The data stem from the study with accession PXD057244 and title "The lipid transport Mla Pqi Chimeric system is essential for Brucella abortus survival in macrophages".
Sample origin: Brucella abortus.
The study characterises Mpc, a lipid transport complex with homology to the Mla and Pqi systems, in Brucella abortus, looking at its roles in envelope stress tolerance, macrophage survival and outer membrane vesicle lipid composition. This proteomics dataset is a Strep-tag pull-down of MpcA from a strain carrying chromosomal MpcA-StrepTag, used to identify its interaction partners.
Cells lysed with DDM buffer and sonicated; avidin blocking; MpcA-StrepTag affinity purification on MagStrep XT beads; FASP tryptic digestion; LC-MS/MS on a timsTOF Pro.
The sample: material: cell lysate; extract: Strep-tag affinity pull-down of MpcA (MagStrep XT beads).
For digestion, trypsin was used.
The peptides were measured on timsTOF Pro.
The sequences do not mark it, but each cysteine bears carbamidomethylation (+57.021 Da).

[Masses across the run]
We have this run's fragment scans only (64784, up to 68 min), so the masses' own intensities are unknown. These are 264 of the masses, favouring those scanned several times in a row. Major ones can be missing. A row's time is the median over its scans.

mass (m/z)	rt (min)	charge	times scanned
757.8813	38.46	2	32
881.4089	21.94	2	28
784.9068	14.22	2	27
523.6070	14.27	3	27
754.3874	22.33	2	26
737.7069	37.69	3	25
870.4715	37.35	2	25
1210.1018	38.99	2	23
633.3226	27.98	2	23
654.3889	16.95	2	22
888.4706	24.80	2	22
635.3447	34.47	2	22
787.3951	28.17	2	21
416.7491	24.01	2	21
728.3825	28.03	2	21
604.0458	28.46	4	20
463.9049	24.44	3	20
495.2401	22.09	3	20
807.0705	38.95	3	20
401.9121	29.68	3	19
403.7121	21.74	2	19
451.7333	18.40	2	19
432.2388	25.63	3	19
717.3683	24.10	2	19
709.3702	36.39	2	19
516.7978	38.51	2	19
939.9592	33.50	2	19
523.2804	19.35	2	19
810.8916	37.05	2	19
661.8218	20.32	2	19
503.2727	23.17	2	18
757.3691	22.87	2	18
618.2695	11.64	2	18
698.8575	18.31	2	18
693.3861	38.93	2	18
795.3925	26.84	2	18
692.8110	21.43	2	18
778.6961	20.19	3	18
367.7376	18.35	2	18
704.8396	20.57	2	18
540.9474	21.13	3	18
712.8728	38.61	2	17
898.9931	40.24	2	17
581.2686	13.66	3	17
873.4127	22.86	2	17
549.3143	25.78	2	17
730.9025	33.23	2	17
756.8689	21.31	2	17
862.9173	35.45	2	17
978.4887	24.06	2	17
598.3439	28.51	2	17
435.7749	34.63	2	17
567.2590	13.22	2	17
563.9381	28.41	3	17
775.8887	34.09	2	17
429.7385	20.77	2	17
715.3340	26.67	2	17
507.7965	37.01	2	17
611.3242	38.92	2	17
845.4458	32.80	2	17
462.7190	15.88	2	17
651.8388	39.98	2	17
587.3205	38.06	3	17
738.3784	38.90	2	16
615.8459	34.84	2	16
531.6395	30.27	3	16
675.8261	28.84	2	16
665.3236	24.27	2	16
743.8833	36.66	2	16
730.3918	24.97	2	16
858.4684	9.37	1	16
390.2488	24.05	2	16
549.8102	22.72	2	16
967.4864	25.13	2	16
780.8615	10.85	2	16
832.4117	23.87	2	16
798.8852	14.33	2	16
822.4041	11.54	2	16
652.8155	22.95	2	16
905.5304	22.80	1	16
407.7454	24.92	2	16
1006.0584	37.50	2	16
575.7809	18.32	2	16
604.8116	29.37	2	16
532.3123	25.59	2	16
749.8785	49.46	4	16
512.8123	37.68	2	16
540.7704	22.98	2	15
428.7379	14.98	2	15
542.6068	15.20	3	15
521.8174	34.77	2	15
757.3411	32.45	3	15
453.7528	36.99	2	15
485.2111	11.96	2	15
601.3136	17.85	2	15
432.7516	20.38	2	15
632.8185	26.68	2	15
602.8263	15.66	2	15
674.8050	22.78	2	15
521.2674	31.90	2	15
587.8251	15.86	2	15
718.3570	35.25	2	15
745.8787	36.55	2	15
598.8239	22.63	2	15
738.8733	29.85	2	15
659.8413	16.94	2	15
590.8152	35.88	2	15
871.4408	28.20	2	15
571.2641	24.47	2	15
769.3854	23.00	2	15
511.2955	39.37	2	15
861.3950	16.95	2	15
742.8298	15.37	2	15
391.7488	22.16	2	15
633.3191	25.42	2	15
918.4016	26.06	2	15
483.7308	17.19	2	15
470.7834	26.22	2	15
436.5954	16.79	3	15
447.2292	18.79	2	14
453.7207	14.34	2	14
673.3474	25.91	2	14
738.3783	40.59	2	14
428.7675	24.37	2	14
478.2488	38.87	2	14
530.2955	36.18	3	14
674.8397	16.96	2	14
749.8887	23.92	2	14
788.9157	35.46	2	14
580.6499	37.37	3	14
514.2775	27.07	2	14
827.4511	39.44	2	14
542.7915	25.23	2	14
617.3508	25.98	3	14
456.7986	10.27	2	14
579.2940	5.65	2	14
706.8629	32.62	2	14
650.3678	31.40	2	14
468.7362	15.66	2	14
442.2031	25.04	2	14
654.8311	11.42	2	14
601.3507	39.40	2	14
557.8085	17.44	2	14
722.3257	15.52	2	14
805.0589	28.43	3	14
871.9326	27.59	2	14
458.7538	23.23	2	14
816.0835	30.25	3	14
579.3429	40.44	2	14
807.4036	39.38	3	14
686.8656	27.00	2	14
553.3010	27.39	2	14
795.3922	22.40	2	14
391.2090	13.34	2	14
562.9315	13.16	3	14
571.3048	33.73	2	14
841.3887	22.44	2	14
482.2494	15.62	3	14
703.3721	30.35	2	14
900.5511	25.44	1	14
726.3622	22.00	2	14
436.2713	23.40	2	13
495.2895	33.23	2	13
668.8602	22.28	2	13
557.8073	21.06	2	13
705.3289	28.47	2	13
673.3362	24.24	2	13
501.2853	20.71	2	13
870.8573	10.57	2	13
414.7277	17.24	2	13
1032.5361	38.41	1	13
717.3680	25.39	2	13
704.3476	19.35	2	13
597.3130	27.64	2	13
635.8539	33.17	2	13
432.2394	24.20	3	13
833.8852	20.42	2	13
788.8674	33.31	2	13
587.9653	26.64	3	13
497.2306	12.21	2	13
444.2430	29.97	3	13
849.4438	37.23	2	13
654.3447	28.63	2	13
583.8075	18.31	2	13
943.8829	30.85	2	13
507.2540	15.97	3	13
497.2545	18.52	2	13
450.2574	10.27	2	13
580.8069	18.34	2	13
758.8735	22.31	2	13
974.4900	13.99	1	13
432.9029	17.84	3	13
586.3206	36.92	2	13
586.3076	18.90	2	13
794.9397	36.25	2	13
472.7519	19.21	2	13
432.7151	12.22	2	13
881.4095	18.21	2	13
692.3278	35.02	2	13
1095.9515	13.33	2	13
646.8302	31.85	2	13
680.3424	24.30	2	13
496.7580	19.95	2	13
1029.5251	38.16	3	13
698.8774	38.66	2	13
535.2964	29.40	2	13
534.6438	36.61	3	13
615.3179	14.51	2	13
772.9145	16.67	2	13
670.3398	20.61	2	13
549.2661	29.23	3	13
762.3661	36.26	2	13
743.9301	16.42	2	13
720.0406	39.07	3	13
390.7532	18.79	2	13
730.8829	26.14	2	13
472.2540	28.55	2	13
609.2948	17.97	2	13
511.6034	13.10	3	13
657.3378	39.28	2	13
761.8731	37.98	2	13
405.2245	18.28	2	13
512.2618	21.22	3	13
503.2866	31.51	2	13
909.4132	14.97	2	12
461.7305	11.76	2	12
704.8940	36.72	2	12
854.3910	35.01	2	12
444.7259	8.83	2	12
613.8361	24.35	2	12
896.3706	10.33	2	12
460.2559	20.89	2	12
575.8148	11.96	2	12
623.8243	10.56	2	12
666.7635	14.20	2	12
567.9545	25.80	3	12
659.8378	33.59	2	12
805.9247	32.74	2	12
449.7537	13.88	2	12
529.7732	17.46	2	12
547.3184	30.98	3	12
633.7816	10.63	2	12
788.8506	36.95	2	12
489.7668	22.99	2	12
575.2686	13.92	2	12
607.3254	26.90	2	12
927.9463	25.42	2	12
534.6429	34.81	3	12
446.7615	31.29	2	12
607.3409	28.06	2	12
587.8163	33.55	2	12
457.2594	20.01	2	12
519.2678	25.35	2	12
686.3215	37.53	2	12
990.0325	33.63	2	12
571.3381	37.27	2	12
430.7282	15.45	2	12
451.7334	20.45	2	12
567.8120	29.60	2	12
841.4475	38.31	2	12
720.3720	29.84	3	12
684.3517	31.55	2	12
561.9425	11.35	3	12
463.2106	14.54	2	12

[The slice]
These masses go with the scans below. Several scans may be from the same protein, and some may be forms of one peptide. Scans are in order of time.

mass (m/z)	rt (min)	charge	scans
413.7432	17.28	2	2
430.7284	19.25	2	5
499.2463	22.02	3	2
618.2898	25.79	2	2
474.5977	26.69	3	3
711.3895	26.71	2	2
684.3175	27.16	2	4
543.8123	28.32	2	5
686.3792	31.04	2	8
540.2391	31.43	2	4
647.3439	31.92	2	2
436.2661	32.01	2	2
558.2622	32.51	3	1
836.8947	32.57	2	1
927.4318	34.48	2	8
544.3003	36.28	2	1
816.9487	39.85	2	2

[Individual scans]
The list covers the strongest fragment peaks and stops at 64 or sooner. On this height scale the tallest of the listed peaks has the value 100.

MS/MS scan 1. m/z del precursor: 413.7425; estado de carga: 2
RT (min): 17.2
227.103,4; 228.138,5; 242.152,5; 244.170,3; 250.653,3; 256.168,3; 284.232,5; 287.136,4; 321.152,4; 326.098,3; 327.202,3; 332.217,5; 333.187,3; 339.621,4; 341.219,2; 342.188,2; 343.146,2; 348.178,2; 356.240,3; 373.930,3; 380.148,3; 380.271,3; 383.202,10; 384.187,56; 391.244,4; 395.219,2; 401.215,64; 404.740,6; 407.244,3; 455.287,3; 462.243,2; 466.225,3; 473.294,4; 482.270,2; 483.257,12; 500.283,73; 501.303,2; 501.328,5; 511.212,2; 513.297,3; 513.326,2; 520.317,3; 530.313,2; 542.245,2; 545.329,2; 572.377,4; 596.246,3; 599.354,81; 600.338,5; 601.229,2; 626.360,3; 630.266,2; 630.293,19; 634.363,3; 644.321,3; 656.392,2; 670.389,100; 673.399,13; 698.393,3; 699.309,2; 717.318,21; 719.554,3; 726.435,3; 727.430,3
Peak labels: 401.215 -> y3 +PER; 500.283 -> y4 +V; 599.354 -> y5 +V; 670.389 -> y6 +A; 228.138 -> b3 +GVA; 327.202 -> b4 +V; 287.136 -> y2-NH3; 383.202 -> y3-H2O; 384.187 -> y3-NH3; 482.270 -> y4-H2O; 483.257 -> y4-NH3; 634.363 -> b7-H2O; 404.740 -> precursor-H2O++; 227.103 -> int(PE)
ID: GVAVVPER
Probability correct: 0.99
Not ruled out: none in contention

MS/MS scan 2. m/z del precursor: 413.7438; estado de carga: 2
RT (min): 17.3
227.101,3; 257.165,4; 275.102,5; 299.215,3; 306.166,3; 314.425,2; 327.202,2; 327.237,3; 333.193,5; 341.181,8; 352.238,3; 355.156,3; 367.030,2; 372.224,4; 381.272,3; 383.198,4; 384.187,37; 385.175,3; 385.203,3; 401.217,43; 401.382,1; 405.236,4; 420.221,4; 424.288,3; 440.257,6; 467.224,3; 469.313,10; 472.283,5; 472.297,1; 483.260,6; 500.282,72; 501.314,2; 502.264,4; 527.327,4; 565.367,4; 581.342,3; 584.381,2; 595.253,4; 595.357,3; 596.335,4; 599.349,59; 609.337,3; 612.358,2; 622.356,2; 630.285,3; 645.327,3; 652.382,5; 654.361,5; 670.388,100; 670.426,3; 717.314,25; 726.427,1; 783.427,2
The same precursor as scan 1 and at about the same time. The peaks in common include that scan's b4, y3, y4, y5 and y6.
Peak labels: 401.217 -> y3 +PER; 500.282 -> y4 +V; 599.349 -> y5 +V; 670.388 -> y6 +A; 327.202 -> b4; 384.187 -> y3-NH3; 483.260 -> y4-NH3; 581.342 -> y5-H2O; 652.382 -> y6-H2O; 227.101 -> int(PE)
ID: GVAVVPER
Probability correct: 0.99
Not ruled out: none in contention

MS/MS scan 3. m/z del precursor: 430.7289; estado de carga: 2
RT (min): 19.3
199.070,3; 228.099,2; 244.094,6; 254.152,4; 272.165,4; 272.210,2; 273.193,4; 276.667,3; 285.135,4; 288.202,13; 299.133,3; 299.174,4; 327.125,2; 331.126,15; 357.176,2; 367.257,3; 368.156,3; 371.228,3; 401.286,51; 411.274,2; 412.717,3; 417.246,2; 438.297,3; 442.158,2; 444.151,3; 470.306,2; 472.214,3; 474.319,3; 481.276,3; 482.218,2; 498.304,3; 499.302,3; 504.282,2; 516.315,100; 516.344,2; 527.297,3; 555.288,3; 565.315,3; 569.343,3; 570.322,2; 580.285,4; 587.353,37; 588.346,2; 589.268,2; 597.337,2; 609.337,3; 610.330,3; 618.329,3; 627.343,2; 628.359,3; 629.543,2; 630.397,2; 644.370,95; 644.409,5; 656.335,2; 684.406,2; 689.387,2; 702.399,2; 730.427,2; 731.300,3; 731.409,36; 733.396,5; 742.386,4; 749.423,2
Peak labels: 288.202 -> y2 +LR; 401.286 -> y3 +I; 516.315 -> y4 +D; 587.353 -> y5 +A; 644.370 -> y6 +G; 731.409 -> y7 +S; 498.304 -> y4-H2O; 569.343 -> y5-H2O; 570.322 -> y5-NH3; 627.343 -> y6-NH3; 199.070 -> b2-H2O; 327.125 -> b4-H2O; 442.158 -> b5-H2O; 244.094 -> int(GAD); 331.126 -> int(SGAD); 357.176 -> int(GADI)
ID: ESGADILR
Probability correct: 0.99
Not ruled out: none in contention

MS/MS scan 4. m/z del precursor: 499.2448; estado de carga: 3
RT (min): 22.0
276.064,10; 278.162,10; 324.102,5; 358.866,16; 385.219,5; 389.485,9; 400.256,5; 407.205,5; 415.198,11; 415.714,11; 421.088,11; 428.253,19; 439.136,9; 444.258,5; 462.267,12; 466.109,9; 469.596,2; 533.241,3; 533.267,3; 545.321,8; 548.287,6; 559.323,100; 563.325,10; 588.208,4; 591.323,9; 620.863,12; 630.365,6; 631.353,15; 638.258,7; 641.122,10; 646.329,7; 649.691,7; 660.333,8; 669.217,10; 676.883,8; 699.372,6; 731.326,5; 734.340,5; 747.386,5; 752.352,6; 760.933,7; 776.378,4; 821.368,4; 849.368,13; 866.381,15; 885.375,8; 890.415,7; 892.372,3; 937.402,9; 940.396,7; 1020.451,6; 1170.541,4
Peak labels: 462.267 -> y4; 559.323 -> y5 +P; 630.365 -> y6 +A; 428.253 -> b4; 591.323 -> b5 +Y; 866.381 -> b7 +CD; 937.402 -> b8 +A; 444.258 -> y4-H2O; 400.256 -> a4; 563.325 -> a5
ID: KDALYCDAPSSIR
Probability correct: 0.90
Not ruled out: none in contention

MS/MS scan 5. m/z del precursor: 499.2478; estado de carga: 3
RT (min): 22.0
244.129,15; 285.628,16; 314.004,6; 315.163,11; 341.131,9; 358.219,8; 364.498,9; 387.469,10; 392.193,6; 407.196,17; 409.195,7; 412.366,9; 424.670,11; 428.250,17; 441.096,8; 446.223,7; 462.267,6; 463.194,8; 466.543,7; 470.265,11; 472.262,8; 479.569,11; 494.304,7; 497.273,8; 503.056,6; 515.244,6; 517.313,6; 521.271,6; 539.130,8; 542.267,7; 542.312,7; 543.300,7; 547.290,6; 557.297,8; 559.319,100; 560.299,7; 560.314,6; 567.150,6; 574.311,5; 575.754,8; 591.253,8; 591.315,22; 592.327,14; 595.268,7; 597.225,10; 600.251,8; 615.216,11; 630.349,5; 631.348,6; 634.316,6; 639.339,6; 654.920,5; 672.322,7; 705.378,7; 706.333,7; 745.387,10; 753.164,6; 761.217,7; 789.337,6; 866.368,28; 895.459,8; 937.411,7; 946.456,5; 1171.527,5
Same precursor as scan 4 and at about the same time. Shared peaks include that scan's b4, b5, b7, b8, y4 and y5.
Peak labels: 462.267 -> y4; 559.319 -> y5 +P; 630.349 -> y6 +A; 745.387 -> y7 +D; 244.129 -> b2 +KD; 315.163 -> b3 +A; 428.250 -> b4 +L; 591.315 -> b5 +Y; 866.368 -> b7 +CD; 937.411 -> b8 +A
ID: KDALYCDAPSSIR
Probability correct: 0.99
Not ruled out: none in contention

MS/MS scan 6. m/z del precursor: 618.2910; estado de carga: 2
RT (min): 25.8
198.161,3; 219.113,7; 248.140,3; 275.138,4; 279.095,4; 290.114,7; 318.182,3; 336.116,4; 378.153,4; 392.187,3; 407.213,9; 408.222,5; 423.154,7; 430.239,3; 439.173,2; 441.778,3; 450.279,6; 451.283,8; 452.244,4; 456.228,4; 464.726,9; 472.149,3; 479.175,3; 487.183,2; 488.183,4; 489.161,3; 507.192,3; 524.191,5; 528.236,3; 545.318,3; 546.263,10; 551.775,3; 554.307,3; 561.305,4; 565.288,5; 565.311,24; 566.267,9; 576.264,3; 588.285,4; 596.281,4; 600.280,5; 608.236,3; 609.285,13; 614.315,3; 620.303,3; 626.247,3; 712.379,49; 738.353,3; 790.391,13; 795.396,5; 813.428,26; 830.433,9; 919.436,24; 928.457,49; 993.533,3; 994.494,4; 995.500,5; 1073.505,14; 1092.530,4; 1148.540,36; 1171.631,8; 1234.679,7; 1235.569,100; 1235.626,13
Peak labels: 450.279 -> y3 +FKR; 565.311 -> y4 +D; 712.379 -> y5 +F; 813.428 -> y6 +T; 407.213 -> y6++; 928.457 -> y7 +D; 464.726 -> y7++; 546.263 -> y8++ +Y; 1148.540 -> y9 +G; 423.154 -> b4; 524.191 -> b5 +T; 1073.505 -> y8-H2O; 566.267 -> y9-NH3++; 290.114 -> b3-H2O; 609.285 -> precursor-H2O++; 1235.569 -> precursor; 479.175 -> int(DTFD)
ID: SGYDTFDFKR
Probability correct: 0.99
Not ruled out: none in contention

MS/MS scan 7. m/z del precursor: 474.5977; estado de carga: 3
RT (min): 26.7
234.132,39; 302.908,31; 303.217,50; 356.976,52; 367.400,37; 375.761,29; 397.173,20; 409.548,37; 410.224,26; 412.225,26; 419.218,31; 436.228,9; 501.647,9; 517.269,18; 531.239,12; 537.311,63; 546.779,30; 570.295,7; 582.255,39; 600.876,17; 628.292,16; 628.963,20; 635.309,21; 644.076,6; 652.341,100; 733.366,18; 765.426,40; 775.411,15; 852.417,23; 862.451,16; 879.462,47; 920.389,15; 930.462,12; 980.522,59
Peak labels: 303.217 -> y2 +RK; 537.311 -> y4 +AY; 652.341 -> y5 +D; 765.426 -> y6 +I; 879.462 -> y7 +N; 980.522 -> y8 +T; 635.309 -> y5-NH3; 862.451 -> y7-NH3
ID: SIIQTNIDAYRK
Probability correct: 0.99
Not ruled out: none in contention

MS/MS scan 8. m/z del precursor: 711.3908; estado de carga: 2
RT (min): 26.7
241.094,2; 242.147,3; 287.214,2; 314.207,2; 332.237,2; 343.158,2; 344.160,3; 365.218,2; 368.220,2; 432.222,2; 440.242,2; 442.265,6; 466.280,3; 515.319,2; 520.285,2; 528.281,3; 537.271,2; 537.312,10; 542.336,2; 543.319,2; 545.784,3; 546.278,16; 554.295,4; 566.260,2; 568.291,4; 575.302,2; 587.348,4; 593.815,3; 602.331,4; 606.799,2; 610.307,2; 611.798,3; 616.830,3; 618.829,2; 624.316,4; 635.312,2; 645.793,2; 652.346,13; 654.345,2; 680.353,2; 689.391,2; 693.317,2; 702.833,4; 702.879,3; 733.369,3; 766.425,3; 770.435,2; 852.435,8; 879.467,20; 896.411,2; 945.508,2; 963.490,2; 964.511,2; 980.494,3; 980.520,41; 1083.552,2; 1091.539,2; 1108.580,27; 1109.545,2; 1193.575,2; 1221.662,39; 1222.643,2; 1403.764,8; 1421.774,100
The same neutral mass as scan 7, at another charge and at about the same time. The peaks in common include scan 7's y4, y5, y7 and y8.
Peak labels: 466.280 -> y3 +YRK; 537.312 -> y4 +A; 652.346 -> y5 +D; 879.467 -> y7 +NI; 440.242 -> y7++; 980.520 -> y8 +T; 1108.580 -> y9 +Q; 1221.662 -> y10 +I; 314.207 -> b3 +SII; 442.265 -> b4 +Q; 543.319 -> b5 +T; 770.435 -> b7 +NI; 520.285 -> y4-NH3; 635.312 -> y5-NH3; 963.490 -> y8-NH3; 1091.539 -> y9-NH3; 545.784 -> y9-H2O++; 546.278 -> y9-NH3++; 602.331 -> y10-H2O++; 515.319 -> a5; 702.879 -> precursor-NH3++; 1421.774 -> precursor; 344.160 -> int(QTN)
ID: SIIQTNIDAYRK
Probability correct: 0.99
Not ruled out: none in contention

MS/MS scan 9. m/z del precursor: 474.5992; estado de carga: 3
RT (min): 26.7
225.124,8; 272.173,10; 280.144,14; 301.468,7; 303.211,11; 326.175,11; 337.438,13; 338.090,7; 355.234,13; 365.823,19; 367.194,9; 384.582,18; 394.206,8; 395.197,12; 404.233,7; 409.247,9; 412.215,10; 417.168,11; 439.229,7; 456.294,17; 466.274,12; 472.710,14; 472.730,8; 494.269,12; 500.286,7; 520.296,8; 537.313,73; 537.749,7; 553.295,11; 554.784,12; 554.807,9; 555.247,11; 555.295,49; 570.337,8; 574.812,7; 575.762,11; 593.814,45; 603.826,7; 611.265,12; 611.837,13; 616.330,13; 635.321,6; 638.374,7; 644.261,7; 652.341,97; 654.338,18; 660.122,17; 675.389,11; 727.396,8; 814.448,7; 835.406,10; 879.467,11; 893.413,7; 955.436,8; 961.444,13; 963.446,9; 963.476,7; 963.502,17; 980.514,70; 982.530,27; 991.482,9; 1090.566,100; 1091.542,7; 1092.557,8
The same precursor as scan 7 and at about the same time. The peaks in common include scan 7's y2, y4, y5, y7 and y8.
Peak labels: 303.211 -> y2 +RK; 466.274 -> y3 +Y; 537.313 -> y4 +A; 652.341 -> y5 +D; 879.467 -> y7 +NI; 980.514 -> y8 +T; 554.784 -> y9++ +Q; 635.321 -> y5-NH3; 1090.566 -> y9-H2O; 1091.542 -> y9-NH3; 355.234 -> int(IIQ)
ID: SIIQTNIDAYRK
Probability correct: 0.99
Not ruled out: none in contention

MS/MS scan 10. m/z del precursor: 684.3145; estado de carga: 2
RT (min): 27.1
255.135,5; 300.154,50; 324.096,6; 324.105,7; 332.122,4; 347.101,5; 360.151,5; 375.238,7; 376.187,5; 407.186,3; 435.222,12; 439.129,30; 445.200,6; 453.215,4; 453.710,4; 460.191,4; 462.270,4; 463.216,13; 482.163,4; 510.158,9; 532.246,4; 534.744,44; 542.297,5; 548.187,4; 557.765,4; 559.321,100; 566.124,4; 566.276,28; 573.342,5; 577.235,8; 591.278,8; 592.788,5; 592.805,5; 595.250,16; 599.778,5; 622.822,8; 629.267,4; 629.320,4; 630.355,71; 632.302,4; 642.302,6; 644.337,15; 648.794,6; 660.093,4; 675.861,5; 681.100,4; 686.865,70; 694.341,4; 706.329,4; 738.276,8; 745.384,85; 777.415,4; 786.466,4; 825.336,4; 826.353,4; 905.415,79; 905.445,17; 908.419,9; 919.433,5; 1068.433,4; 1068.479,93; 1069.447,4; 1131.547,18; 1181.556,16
Against scan 4, this peptide measures about 128.10 Da lighter. Shared peaks include that scan's y4, y5 and y6. Moved by the same mass: that scan's b4 to 300.154 (b3 here), b5 to 463.216 (b4 here), b7 to 738.276 (b6 here).
Peak labels: 375.238 -> y3 +SIR; 462.270 -> y4 +S; 559.321 -> y5 +P; 630.355 -> y6 +A; 745.384 -> y7 +D; 905.415 -> y8 +C; 453.215 -> y8++; 1068.479 -> y9 +Y; 534.744 -> y9++; 1181.556 -> y10 +L; 591.278 -> y10++; 300.154 -> b3 +DAL; 463.216 -> b4 +Y; 738.276 -> b6 +CD; 542.297 -> y5-NH3; 445.200 -> b4-H2O; 435.222 -> a4; 347.101 -> int(CDA); 439.129 -> int(YCD)
ID: DALYCDAPSSIR
Probability correct: 0.99
Not ruled out: none in contention

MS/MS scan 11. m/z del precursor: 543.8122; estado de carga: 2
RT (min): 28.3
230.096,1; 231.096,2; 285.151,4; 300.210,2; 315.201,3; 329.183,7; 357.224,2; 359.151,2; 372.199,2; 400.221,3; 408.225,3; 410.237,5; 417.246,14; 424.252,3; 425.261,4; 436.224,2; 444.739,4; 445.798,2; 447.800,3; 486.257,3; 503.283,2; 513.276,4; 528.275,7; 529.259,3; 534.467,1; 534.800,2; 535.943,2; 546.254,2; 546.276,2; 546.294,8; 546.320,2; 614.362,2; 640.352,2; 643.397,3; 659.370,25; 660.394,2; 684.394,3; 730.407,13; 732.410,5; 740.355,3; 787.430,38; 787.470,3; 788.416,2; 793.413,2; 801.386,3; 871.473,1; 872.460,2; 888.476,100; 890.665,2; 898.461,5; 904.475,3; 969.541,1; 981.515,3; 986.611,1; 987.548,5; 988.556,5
Peak labels: 417.246 -> y3 +LER; 546.294 -> y4 +E; 659.370 -> y5 +L; 730.407 -> y6 +A; 787.430 -> y7 +G; 888.476 -> y8 +T; 444.739 -> y8++; 987.548 -> y9 +V; 400.221 -> y3-NH3; 528.275 -> y4-H2O; 529.259 -> y4-NH3; 436.224 -> y8-NH3++; 969.541 -> y9-H2O; 410.237 -> b5-H2O; 534.800 -> precursor-H2O++; 329.183 -> int(VTGA); 988.556 -> y9 13C
ID: VVTGALELER
Probability correct: 0.99
Not ruled out: none in contention

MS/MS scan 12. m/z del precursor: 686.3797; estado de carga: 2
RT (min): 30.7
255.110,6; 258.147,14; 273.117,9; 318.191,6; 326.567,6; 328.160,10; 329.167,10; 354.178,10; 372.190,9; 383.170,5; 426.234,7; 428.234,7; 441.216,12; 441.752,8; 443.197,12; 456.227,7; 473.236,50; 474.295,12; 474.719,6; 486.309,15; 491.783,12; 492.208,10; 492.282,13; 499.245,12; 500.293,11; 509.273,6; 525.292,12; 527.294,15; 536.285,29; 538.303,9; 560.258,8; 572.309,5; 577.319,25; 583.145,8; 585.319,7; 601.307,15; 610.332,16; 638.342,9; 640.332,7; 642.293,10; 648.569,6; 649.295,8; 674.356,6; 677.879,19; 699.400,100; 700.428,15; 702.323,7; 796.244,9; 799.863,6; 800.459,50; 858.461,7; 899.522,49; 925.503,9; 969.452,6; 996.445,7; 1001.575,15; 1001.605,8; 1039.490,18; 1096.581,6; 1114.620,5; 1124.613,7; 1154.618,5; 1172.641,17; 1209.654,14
Peak labels: 474.295 -> y4; 699.400 -> y6 +PQ; 800.459 -> y7 +T; 899.522 -> y8 +V; 1114.620 -> y10 +NT; 258.147 -> b3 +SLG; 372.190 -> b4 +N; 473.236 -> b5 +T; 572.309 -> b6 +V; 585.319 -> y5-NH3; 441.752 -> y8-NH3++; 491.783 -> y9-H2O++; 492.282 -> y9-NH3++; 1154.618 -> y11-NH3; 577.319 -> y11-H2O++; 354.178 -> b4-H2O; 677.879 -> precursor-NH3++; 426.234 -> int(VTPQ)
ID: SLGNTVTPQDVIK
Probability correct: 0.99
Not ruled out: none in contention

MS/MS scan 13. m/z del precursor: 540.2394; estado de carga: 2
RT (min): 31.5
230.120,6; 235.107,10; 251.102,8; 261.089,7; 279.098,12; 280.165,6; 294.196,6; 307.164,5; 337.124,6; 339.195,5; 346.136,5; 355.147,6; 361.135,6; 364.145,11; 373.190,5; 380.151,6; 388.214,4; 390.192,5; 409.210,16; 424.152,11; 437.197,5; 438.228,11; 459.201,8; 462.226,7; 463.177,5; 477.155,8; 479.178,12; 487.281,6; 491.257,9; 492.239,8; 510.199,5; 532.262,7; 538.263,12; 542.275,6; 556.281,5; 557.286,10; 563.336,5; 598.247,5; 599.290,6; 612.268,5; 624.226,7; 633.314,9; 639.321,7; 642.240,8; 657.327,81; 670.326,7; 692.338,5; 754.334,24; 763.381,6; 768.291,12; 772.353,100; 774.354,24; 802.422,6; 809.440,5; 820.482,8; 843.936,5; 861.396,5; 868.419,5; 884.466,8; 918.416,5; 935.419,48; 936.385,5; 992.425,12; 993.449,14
Relative to scan 6, the neutral mass is about 156.10 Da lighter. Shifted by that mass: scan 6's y4 to 409.210 (y3 here), y5 to 556.281 (y4 here), y6 to 657.327 (y5 here), y7 to 772.353 (y6 here).
Peak labels: 409.210 -> y3 +DFK; 556.281 -> y4 +F; 657.327 -> y5 +T; 772.353 -> y6 +D; 935.419 -> y7 +Y; 538.263 -> y4-H2O; 639.321 -> y5-H2O; 768.291 -> b7-H2O; 251.102 -> int(YD-CO); 279.098 -> int(YD); 479.178 -> int(DTFD)
ID: SGYDTFDFK
Probability correct: 0.99
Not ruled out: none in contention

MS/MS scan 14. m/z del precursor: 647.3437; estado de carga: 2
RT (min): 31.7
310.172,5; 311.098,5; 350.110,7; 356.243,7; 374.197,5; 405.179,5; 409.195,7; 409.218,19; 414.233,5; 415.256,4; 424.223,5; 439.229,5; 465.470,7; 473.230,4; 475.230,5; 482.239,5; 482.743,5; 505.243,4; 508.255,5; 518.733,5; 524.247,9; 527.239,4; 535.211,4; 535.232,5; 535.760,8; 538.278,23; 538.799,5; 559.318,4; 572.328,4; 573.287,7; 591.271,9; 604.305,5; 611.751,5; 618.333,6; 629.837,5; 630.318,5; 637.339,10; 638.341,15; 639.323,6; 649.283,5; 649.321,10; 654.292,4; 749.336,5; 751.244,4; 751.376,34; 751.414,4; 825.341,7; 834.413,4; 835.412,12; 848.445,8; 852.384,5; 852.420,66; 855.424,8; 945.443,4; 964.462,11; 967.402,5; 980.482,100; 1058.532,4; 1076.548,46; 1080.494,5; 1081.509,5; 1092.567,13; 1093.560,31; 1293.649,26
Compared with scan 8, the neutral mass is about 128.09 Da lighter. Shifted by that mass: that scan's y4 to 409.218 (y3 here), y5 to 524.247 (y4 here), y7 to 751.376 (y6 here), y8 to 852.420 (y7 here), y9 to 980.482 (y8 here).
Peak labels: 409.218 -> y3 +AYR; 524.247 -> y4 +D; 637.339 -> y5 +I; 751.376 -> y6 +N; 852.420 -> y7 +T; 980.482 -> y8 +Q; 1093.560 -> y9 +I; 834.413 -> y7-H2O; 482.239 -> y8-NH3++; 1076.548 -> y9-NH3; 538.278 -> y9-H2O++; 638.341 -> precursor-H2O++; 482.743 -> y8-NH3++ 13C
ID: SIIQTNIDAYR
Probability correct: 0.99
Not ruled out: none in contention

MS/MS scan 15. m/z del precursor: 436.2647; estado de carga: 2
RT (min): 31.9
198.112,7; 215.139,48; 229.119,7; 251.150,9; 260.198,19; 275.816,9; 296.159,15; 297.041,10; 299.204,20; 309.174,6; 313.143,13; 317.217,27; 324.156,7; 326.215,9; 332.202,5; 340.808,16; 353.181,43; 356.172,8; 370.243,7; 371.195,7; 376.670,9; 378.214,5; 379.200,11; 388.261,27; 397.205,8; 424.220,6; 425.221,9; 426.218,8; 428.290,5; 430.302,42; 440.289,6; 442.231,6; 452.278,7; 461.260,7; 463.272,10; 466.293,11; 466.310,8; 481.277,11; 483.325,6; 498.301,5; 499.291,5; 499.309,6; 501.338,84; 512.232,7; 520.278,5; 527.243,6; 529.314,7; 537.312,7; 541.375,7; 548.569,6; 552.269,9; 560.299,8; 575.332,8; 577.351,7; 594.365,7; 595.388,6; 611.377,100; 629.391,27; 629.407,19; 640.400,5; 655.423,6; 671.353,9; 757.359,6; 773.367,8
Peak labels: 260.198 -> y2 +KL; 317.217 -> y3 +G; 430.302 -> y4 +L; 501.338 -> y5 +A; 629.391 -> y6 +Q; 371.195 -> b3 +ELQ; 442.231 -> b4 +A; 353.181 -> b3-H2O; 424.220 -> b4-H2O; 537.312 -> b5-H2O; 215.139 -> a2; 370.243 -> int(ALGK)
ID: ELQALGKL
Probability correct: 0.99
Not ruled out: none in contention

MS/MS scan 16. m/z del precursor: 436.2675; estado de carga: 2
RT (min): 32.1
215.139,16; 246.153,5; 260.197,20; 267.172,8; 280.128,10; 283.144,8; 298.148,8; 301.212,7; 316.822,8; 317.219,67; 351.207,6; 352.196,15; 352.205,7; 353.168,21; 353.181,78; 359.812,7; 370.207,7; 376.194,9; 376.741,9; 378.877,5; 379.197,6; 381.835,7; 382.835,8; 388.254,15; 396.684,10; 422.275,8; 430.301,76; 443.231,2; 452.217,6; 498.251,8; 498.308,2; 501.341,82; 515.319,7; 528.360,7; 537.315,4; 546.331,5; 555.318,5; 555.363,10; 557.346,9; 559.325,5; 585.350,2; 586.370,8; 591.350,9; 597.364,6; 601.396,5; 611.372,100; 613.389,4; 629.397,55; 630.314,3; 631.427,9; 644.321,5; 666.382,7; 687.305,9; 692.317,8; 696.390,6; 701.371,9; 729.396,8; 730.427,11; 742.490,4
Same precursor as scan 15 and at about the same time. Recurring here: that scan's y2, y3, y4, y5 and y6.
Peak labels: 260.197 -> y2 +KL; 317.219 -> y3 +G; 430.301 -> y4 +L; 501.341 -> y5 +A; 629.397 -> y6 +Q; 742.490 -> y7 +L; 555.318 -> b5; 353.181 -> b3-H2O; 215.139 -> a2; 370.207 -> int(QALG)
ID: ELQALGKL
Probability correct: 0.99
Not ruled out: none in contention

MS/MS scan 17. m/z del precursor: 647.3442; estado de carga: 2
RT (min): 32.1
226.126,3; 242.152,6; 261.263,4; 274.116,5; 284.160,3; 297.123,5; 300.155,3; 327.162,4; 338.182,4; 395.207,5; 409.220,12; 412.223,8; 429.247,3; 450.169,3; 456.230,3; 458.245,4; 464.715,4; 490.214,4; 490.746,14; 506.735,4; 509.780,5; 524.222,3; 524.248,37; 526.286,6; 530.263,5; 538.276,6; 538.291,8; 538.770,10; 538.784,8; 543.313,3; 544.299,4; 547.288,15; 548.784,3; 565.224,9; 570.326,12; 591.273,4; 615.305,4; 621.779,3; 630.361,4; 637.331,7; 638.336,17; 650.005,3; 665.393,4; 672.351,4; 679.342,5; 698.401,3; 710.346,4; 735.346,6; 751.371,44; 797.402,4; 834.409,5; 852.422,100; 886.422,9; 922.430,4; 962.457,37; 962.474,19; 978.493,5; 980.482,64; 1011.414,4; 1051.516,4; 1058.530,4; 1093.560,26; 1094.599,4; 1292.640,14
The same precursor as scan 14 and at about the same time. The peaks in common include scan 14's y3, y4, y5, y6, y7, y8 and y9.
Peak labels: 338.182 -> y2 +YR; 409.220 -> y3 +A; 524.248 -> y4 +D; 637.331 -> y5 +I; 751.371 -> y6 +N; 852.422 -> y7 +T; 980.482 -> y8 +Q; 490.746 -> y8++; 1093.560 -> y9 +I; 547.288 -> y9++; 543.313 -> b5; 834.409 -> y7-H2O; 962.474 -> y8-H2O; 538.276 -> y9-H2O++; 538.770 -> y9-NH3++; 526.286 -> b5-NH3; 638.336 -> precursor-H2O++; 242.152 -> int(IQ); 300.155 -> int(IDA)
ID: SIIQTNIDAYR
Probability correct: 0.99
Not ruled out: none in contention

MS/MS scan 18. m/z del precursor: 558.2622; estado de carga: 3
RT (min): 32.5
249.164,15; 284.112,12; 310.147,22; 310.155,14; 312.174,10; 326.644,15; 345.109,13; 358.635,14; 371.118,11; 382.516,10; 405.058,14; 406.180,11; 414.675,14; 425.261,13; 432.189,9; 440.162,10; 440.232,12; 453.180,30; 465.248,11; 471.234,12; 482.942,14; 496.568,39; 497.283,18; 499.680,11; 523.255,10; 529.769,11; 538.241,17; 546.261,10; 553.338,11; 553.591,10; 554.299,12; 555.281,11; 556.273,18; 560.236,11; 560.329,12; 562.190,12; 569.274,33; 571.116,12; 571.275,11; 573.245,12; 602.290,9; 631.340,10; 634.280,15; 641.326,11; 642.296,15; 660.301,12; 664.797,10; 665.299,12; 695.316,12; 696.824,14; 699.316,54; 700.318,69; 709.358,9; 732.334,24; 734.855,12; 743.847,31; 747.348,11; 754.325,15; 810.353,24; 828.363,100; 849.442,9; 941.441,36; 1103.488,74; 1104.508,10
Peak labels: 312.174 -> y2 +HR; 440.232 -> y3 +Q; 642.296 -> y5 +SD; 699.316 -> y6 +G; 828.363 -> y7 +E; 414.675 -> y7++; 941.441 -> y8 +L; 471.234 -> y8++; 1104.508 -> y9 +Y; 602.290 -> y10++ +V; 695.316 -> y12++ +AD; 743.847 -> y13++ +P; 569.274 -> b5; 732.334 -> b6 +Y; 538.241 -> y4-NH3; 810.353 -> y7-H2O; 734.855 -> y13-H2O++
ID: WPADVYLEGSDQHR
Probability correct: 0.99
Not ruled out: none in contention

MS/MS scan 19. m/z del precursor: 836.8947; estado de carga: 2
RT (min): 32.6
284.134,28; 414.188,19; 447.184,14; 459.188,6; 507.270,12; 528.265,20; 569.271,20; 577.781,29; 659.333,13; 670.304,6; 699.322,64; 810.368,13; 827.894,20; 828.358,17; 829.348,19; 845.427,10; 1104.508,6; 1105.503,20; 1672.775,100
The same neutral mass as scan 18, at another charge and at about the same time. The peaks in common include scan 18's b5, y6, y7 and y9.
Peak labels: 699.322 -> y6; 828.358 -> y7 +E; 1104.508 -> y9 +YL; 284.134 -> b2 +WP; 569.271 -> b5 +ADV; 845.427 -> b7 +YL; 827.894 -> precursor-H2O++; 1672.775 -> precursor
ID: WPADVYLEGSDQHR
Probability correct: 0.90
Not ruled out: none in contention

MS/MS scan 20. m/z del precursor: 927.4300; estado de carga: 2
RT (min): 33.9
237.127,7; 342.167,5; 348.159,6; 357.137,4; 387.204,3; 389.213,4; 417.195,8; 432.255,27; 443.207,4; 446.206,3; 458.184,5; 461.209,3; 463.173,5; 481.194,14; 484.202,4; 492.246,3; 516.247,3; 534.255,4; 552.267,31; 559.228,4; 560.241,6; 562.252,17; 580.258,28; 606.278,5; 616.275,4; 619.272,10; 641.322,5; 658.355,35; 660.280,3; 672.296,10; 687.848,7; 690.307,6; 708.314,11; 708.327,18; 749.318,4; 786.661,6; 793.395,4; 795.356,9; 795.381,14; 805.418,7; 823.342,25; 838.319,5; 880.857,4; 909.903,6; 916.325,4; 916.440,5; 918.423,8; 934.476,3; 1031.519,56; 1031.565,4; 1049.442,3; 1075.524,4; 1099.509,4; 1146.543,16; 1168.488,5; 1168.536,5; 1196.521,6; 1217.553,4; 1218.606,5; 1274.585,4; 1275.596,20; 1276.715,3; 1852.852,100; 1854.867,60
Peak labels: 432.255 -> y4; 658.355 -> y6 +PE; 805.418 -> y7 +F; 934.476 -> y8 +E; 1031.519 -> y9 +P; 1146.543 -> y10 +D; 1274.585 -> y12 +GA; 795.381 -> y15++ +TDV; 481.194 -> b4; 580.258 -> b5 +V; 708.314 -> b7 +GA; 823.342 -> b8 +D; 1049.442 -> b10 +PE; 1196.521 -> b11 +F; 641.322 -> y6-NH3; 916.440 -> y8-H2O; 348.159 -> b3-H2O; 463.173 -> b4-H2O; 562.252 -> b5-H2O; 619.272 -> b6-H2O; 690.307 -> b7-H2O; 237.127 -> a2; 552.267 -> a5; 795.356 -> a8; 918.423 -> precursor-H2O++; 417.195 -> int(TTDV)
ID: YTTDVGADPEFPEVSAR
Probability correct: 0.99
Not ruled out: none in contention

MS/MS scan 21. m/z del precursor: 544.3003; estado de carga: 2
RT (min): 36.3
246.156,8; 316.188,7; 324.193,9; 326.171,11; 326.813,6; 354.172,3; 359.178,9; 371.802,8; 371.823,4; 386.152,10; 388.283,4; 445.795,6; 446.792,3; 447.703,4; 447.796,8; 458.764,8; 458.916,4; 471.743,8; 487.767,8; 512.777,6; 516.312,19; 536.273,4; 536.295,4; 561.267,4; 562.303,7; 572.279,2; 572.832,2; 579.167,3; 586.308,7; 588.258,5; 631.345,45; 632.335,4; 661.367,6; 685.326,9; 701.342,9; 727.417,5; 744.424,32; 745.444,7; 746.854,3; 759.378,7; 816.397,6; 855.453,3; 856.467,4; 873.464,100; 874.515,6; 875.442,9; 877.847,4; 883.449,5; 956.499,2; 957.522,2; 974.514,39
Peak labels: 516.312 -> y4; 631.345 -> y5 +D; 744.424 -> y6 +L; 873.464 -> y7 +E; 974.514 -> y8 +T; 487.767 -> y8++; 701.342 -> b6; 855.453 -> y7-H2O; 956.499 -> y8-H2O; 326.171 -> b3-H2O; 316.188 -> a3
ID: LTELDELVR
Probability correct: 0.90
Not ruled out: none in contention

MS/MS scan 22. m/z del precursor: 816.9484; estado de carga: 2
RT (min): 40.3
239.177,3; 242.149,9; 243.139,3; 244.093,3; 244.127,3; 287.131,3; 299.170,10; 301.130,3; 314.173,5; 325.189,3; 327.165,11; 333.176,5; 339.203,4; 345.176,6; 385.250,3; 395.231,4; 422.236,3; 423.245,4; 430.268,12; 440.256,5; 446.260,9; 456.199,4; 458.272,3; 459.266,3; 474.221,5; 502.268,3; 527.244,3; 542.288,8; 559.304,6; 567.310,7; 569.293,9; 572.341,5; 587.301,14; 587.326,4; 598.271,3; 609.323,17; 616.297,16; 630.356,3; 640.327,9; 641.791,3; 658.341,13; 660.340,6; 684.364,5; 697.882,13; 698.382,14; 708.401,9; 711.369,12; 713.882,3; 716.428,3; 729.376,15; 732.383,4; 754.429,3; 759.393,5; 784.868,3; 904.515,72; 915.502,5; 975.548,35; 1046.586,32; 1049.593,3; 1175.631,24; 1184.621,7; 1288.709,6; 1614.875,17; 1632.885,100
Peak labels: 333.176 -> y3 +ADK; 446.260 -> y4 +I; 609.323 -> y5 +Y; 904.515 -> y8 +PVV; 975.548 -> y9 +A; 1046.586 -> y10 +A; 1175.631 -> y11 +E; 1288.709 -> y12 +L; 345.176 -> b4; 587.301 -> b6 +LE; 658.341 -> b7 +A; 729.376 -> b8 +A; 244.127 -> y2-H2O; 327.165 -> b4-H2O; 569.293 -> b6-H2O; 640.327 -> b7-H2O; 711.369 -> b8-H2O; 559.304 -> a6; 1632.885 -> precursor; 314.173 -> int(LEA); 339.203 -> int(AAPV); 572.341 -> int(PVVYI)
ID: IGSSLEAAPVVYIADK
Probability correct: 0.99
Not ruled out: none in contention

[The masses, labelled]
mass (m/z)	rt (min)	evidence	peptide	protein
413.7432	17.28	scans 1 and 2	GVAVVPER	ileS
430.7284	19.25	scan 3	ESGADILR	ileS
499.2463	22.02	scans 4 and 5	KDALYCDAPSSIR	ileS
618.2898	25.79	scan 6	SGYDTFDFKR	ileS
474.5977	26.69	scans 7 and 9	SIIQTNIDAYRK	ileS
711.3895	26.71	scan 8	SIIQTNIDAYRK	ileS
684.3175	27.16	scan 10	DALYCDAPSSIR	ileS
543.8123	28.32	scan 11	VVTGALELER	ileS
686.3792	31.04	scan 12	SLGNTVTPQDVIK	ileS
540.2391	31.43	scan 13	SGYDTFDFK	ileS
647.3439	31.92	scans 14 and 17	SIIQTNIDAYR	ileS
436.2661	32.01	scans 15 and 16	ELQALGKL	ileS
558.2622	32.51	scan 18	WPADVYLEGSDQHR	ileS
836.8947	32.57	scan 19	WPADVYLEGSDQHR	ileS
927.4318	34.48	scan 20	YTTDVGADPEFPEVSAR	ileS
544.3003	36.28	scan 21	LTELDELVR	ileS
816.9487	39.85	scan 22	IGSSLEAAPVVYIADK	ileS

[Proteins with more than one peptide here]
- Scans 1, 2, 3, 4, 5, 6, 7, 8, 9, 10, 11, 12, 13, 14, 15, 16, 17, 18, 19, 20, 21 and 22: 15 peptides of Isoleucine--tRNA ligase (ileS, P0C123). These scans cover residues 596-609, 648-668, 685-696, 732-750, 772-784, 855-864, 869-884, 923-930, 942-958 and 965-972 of its 972 residues.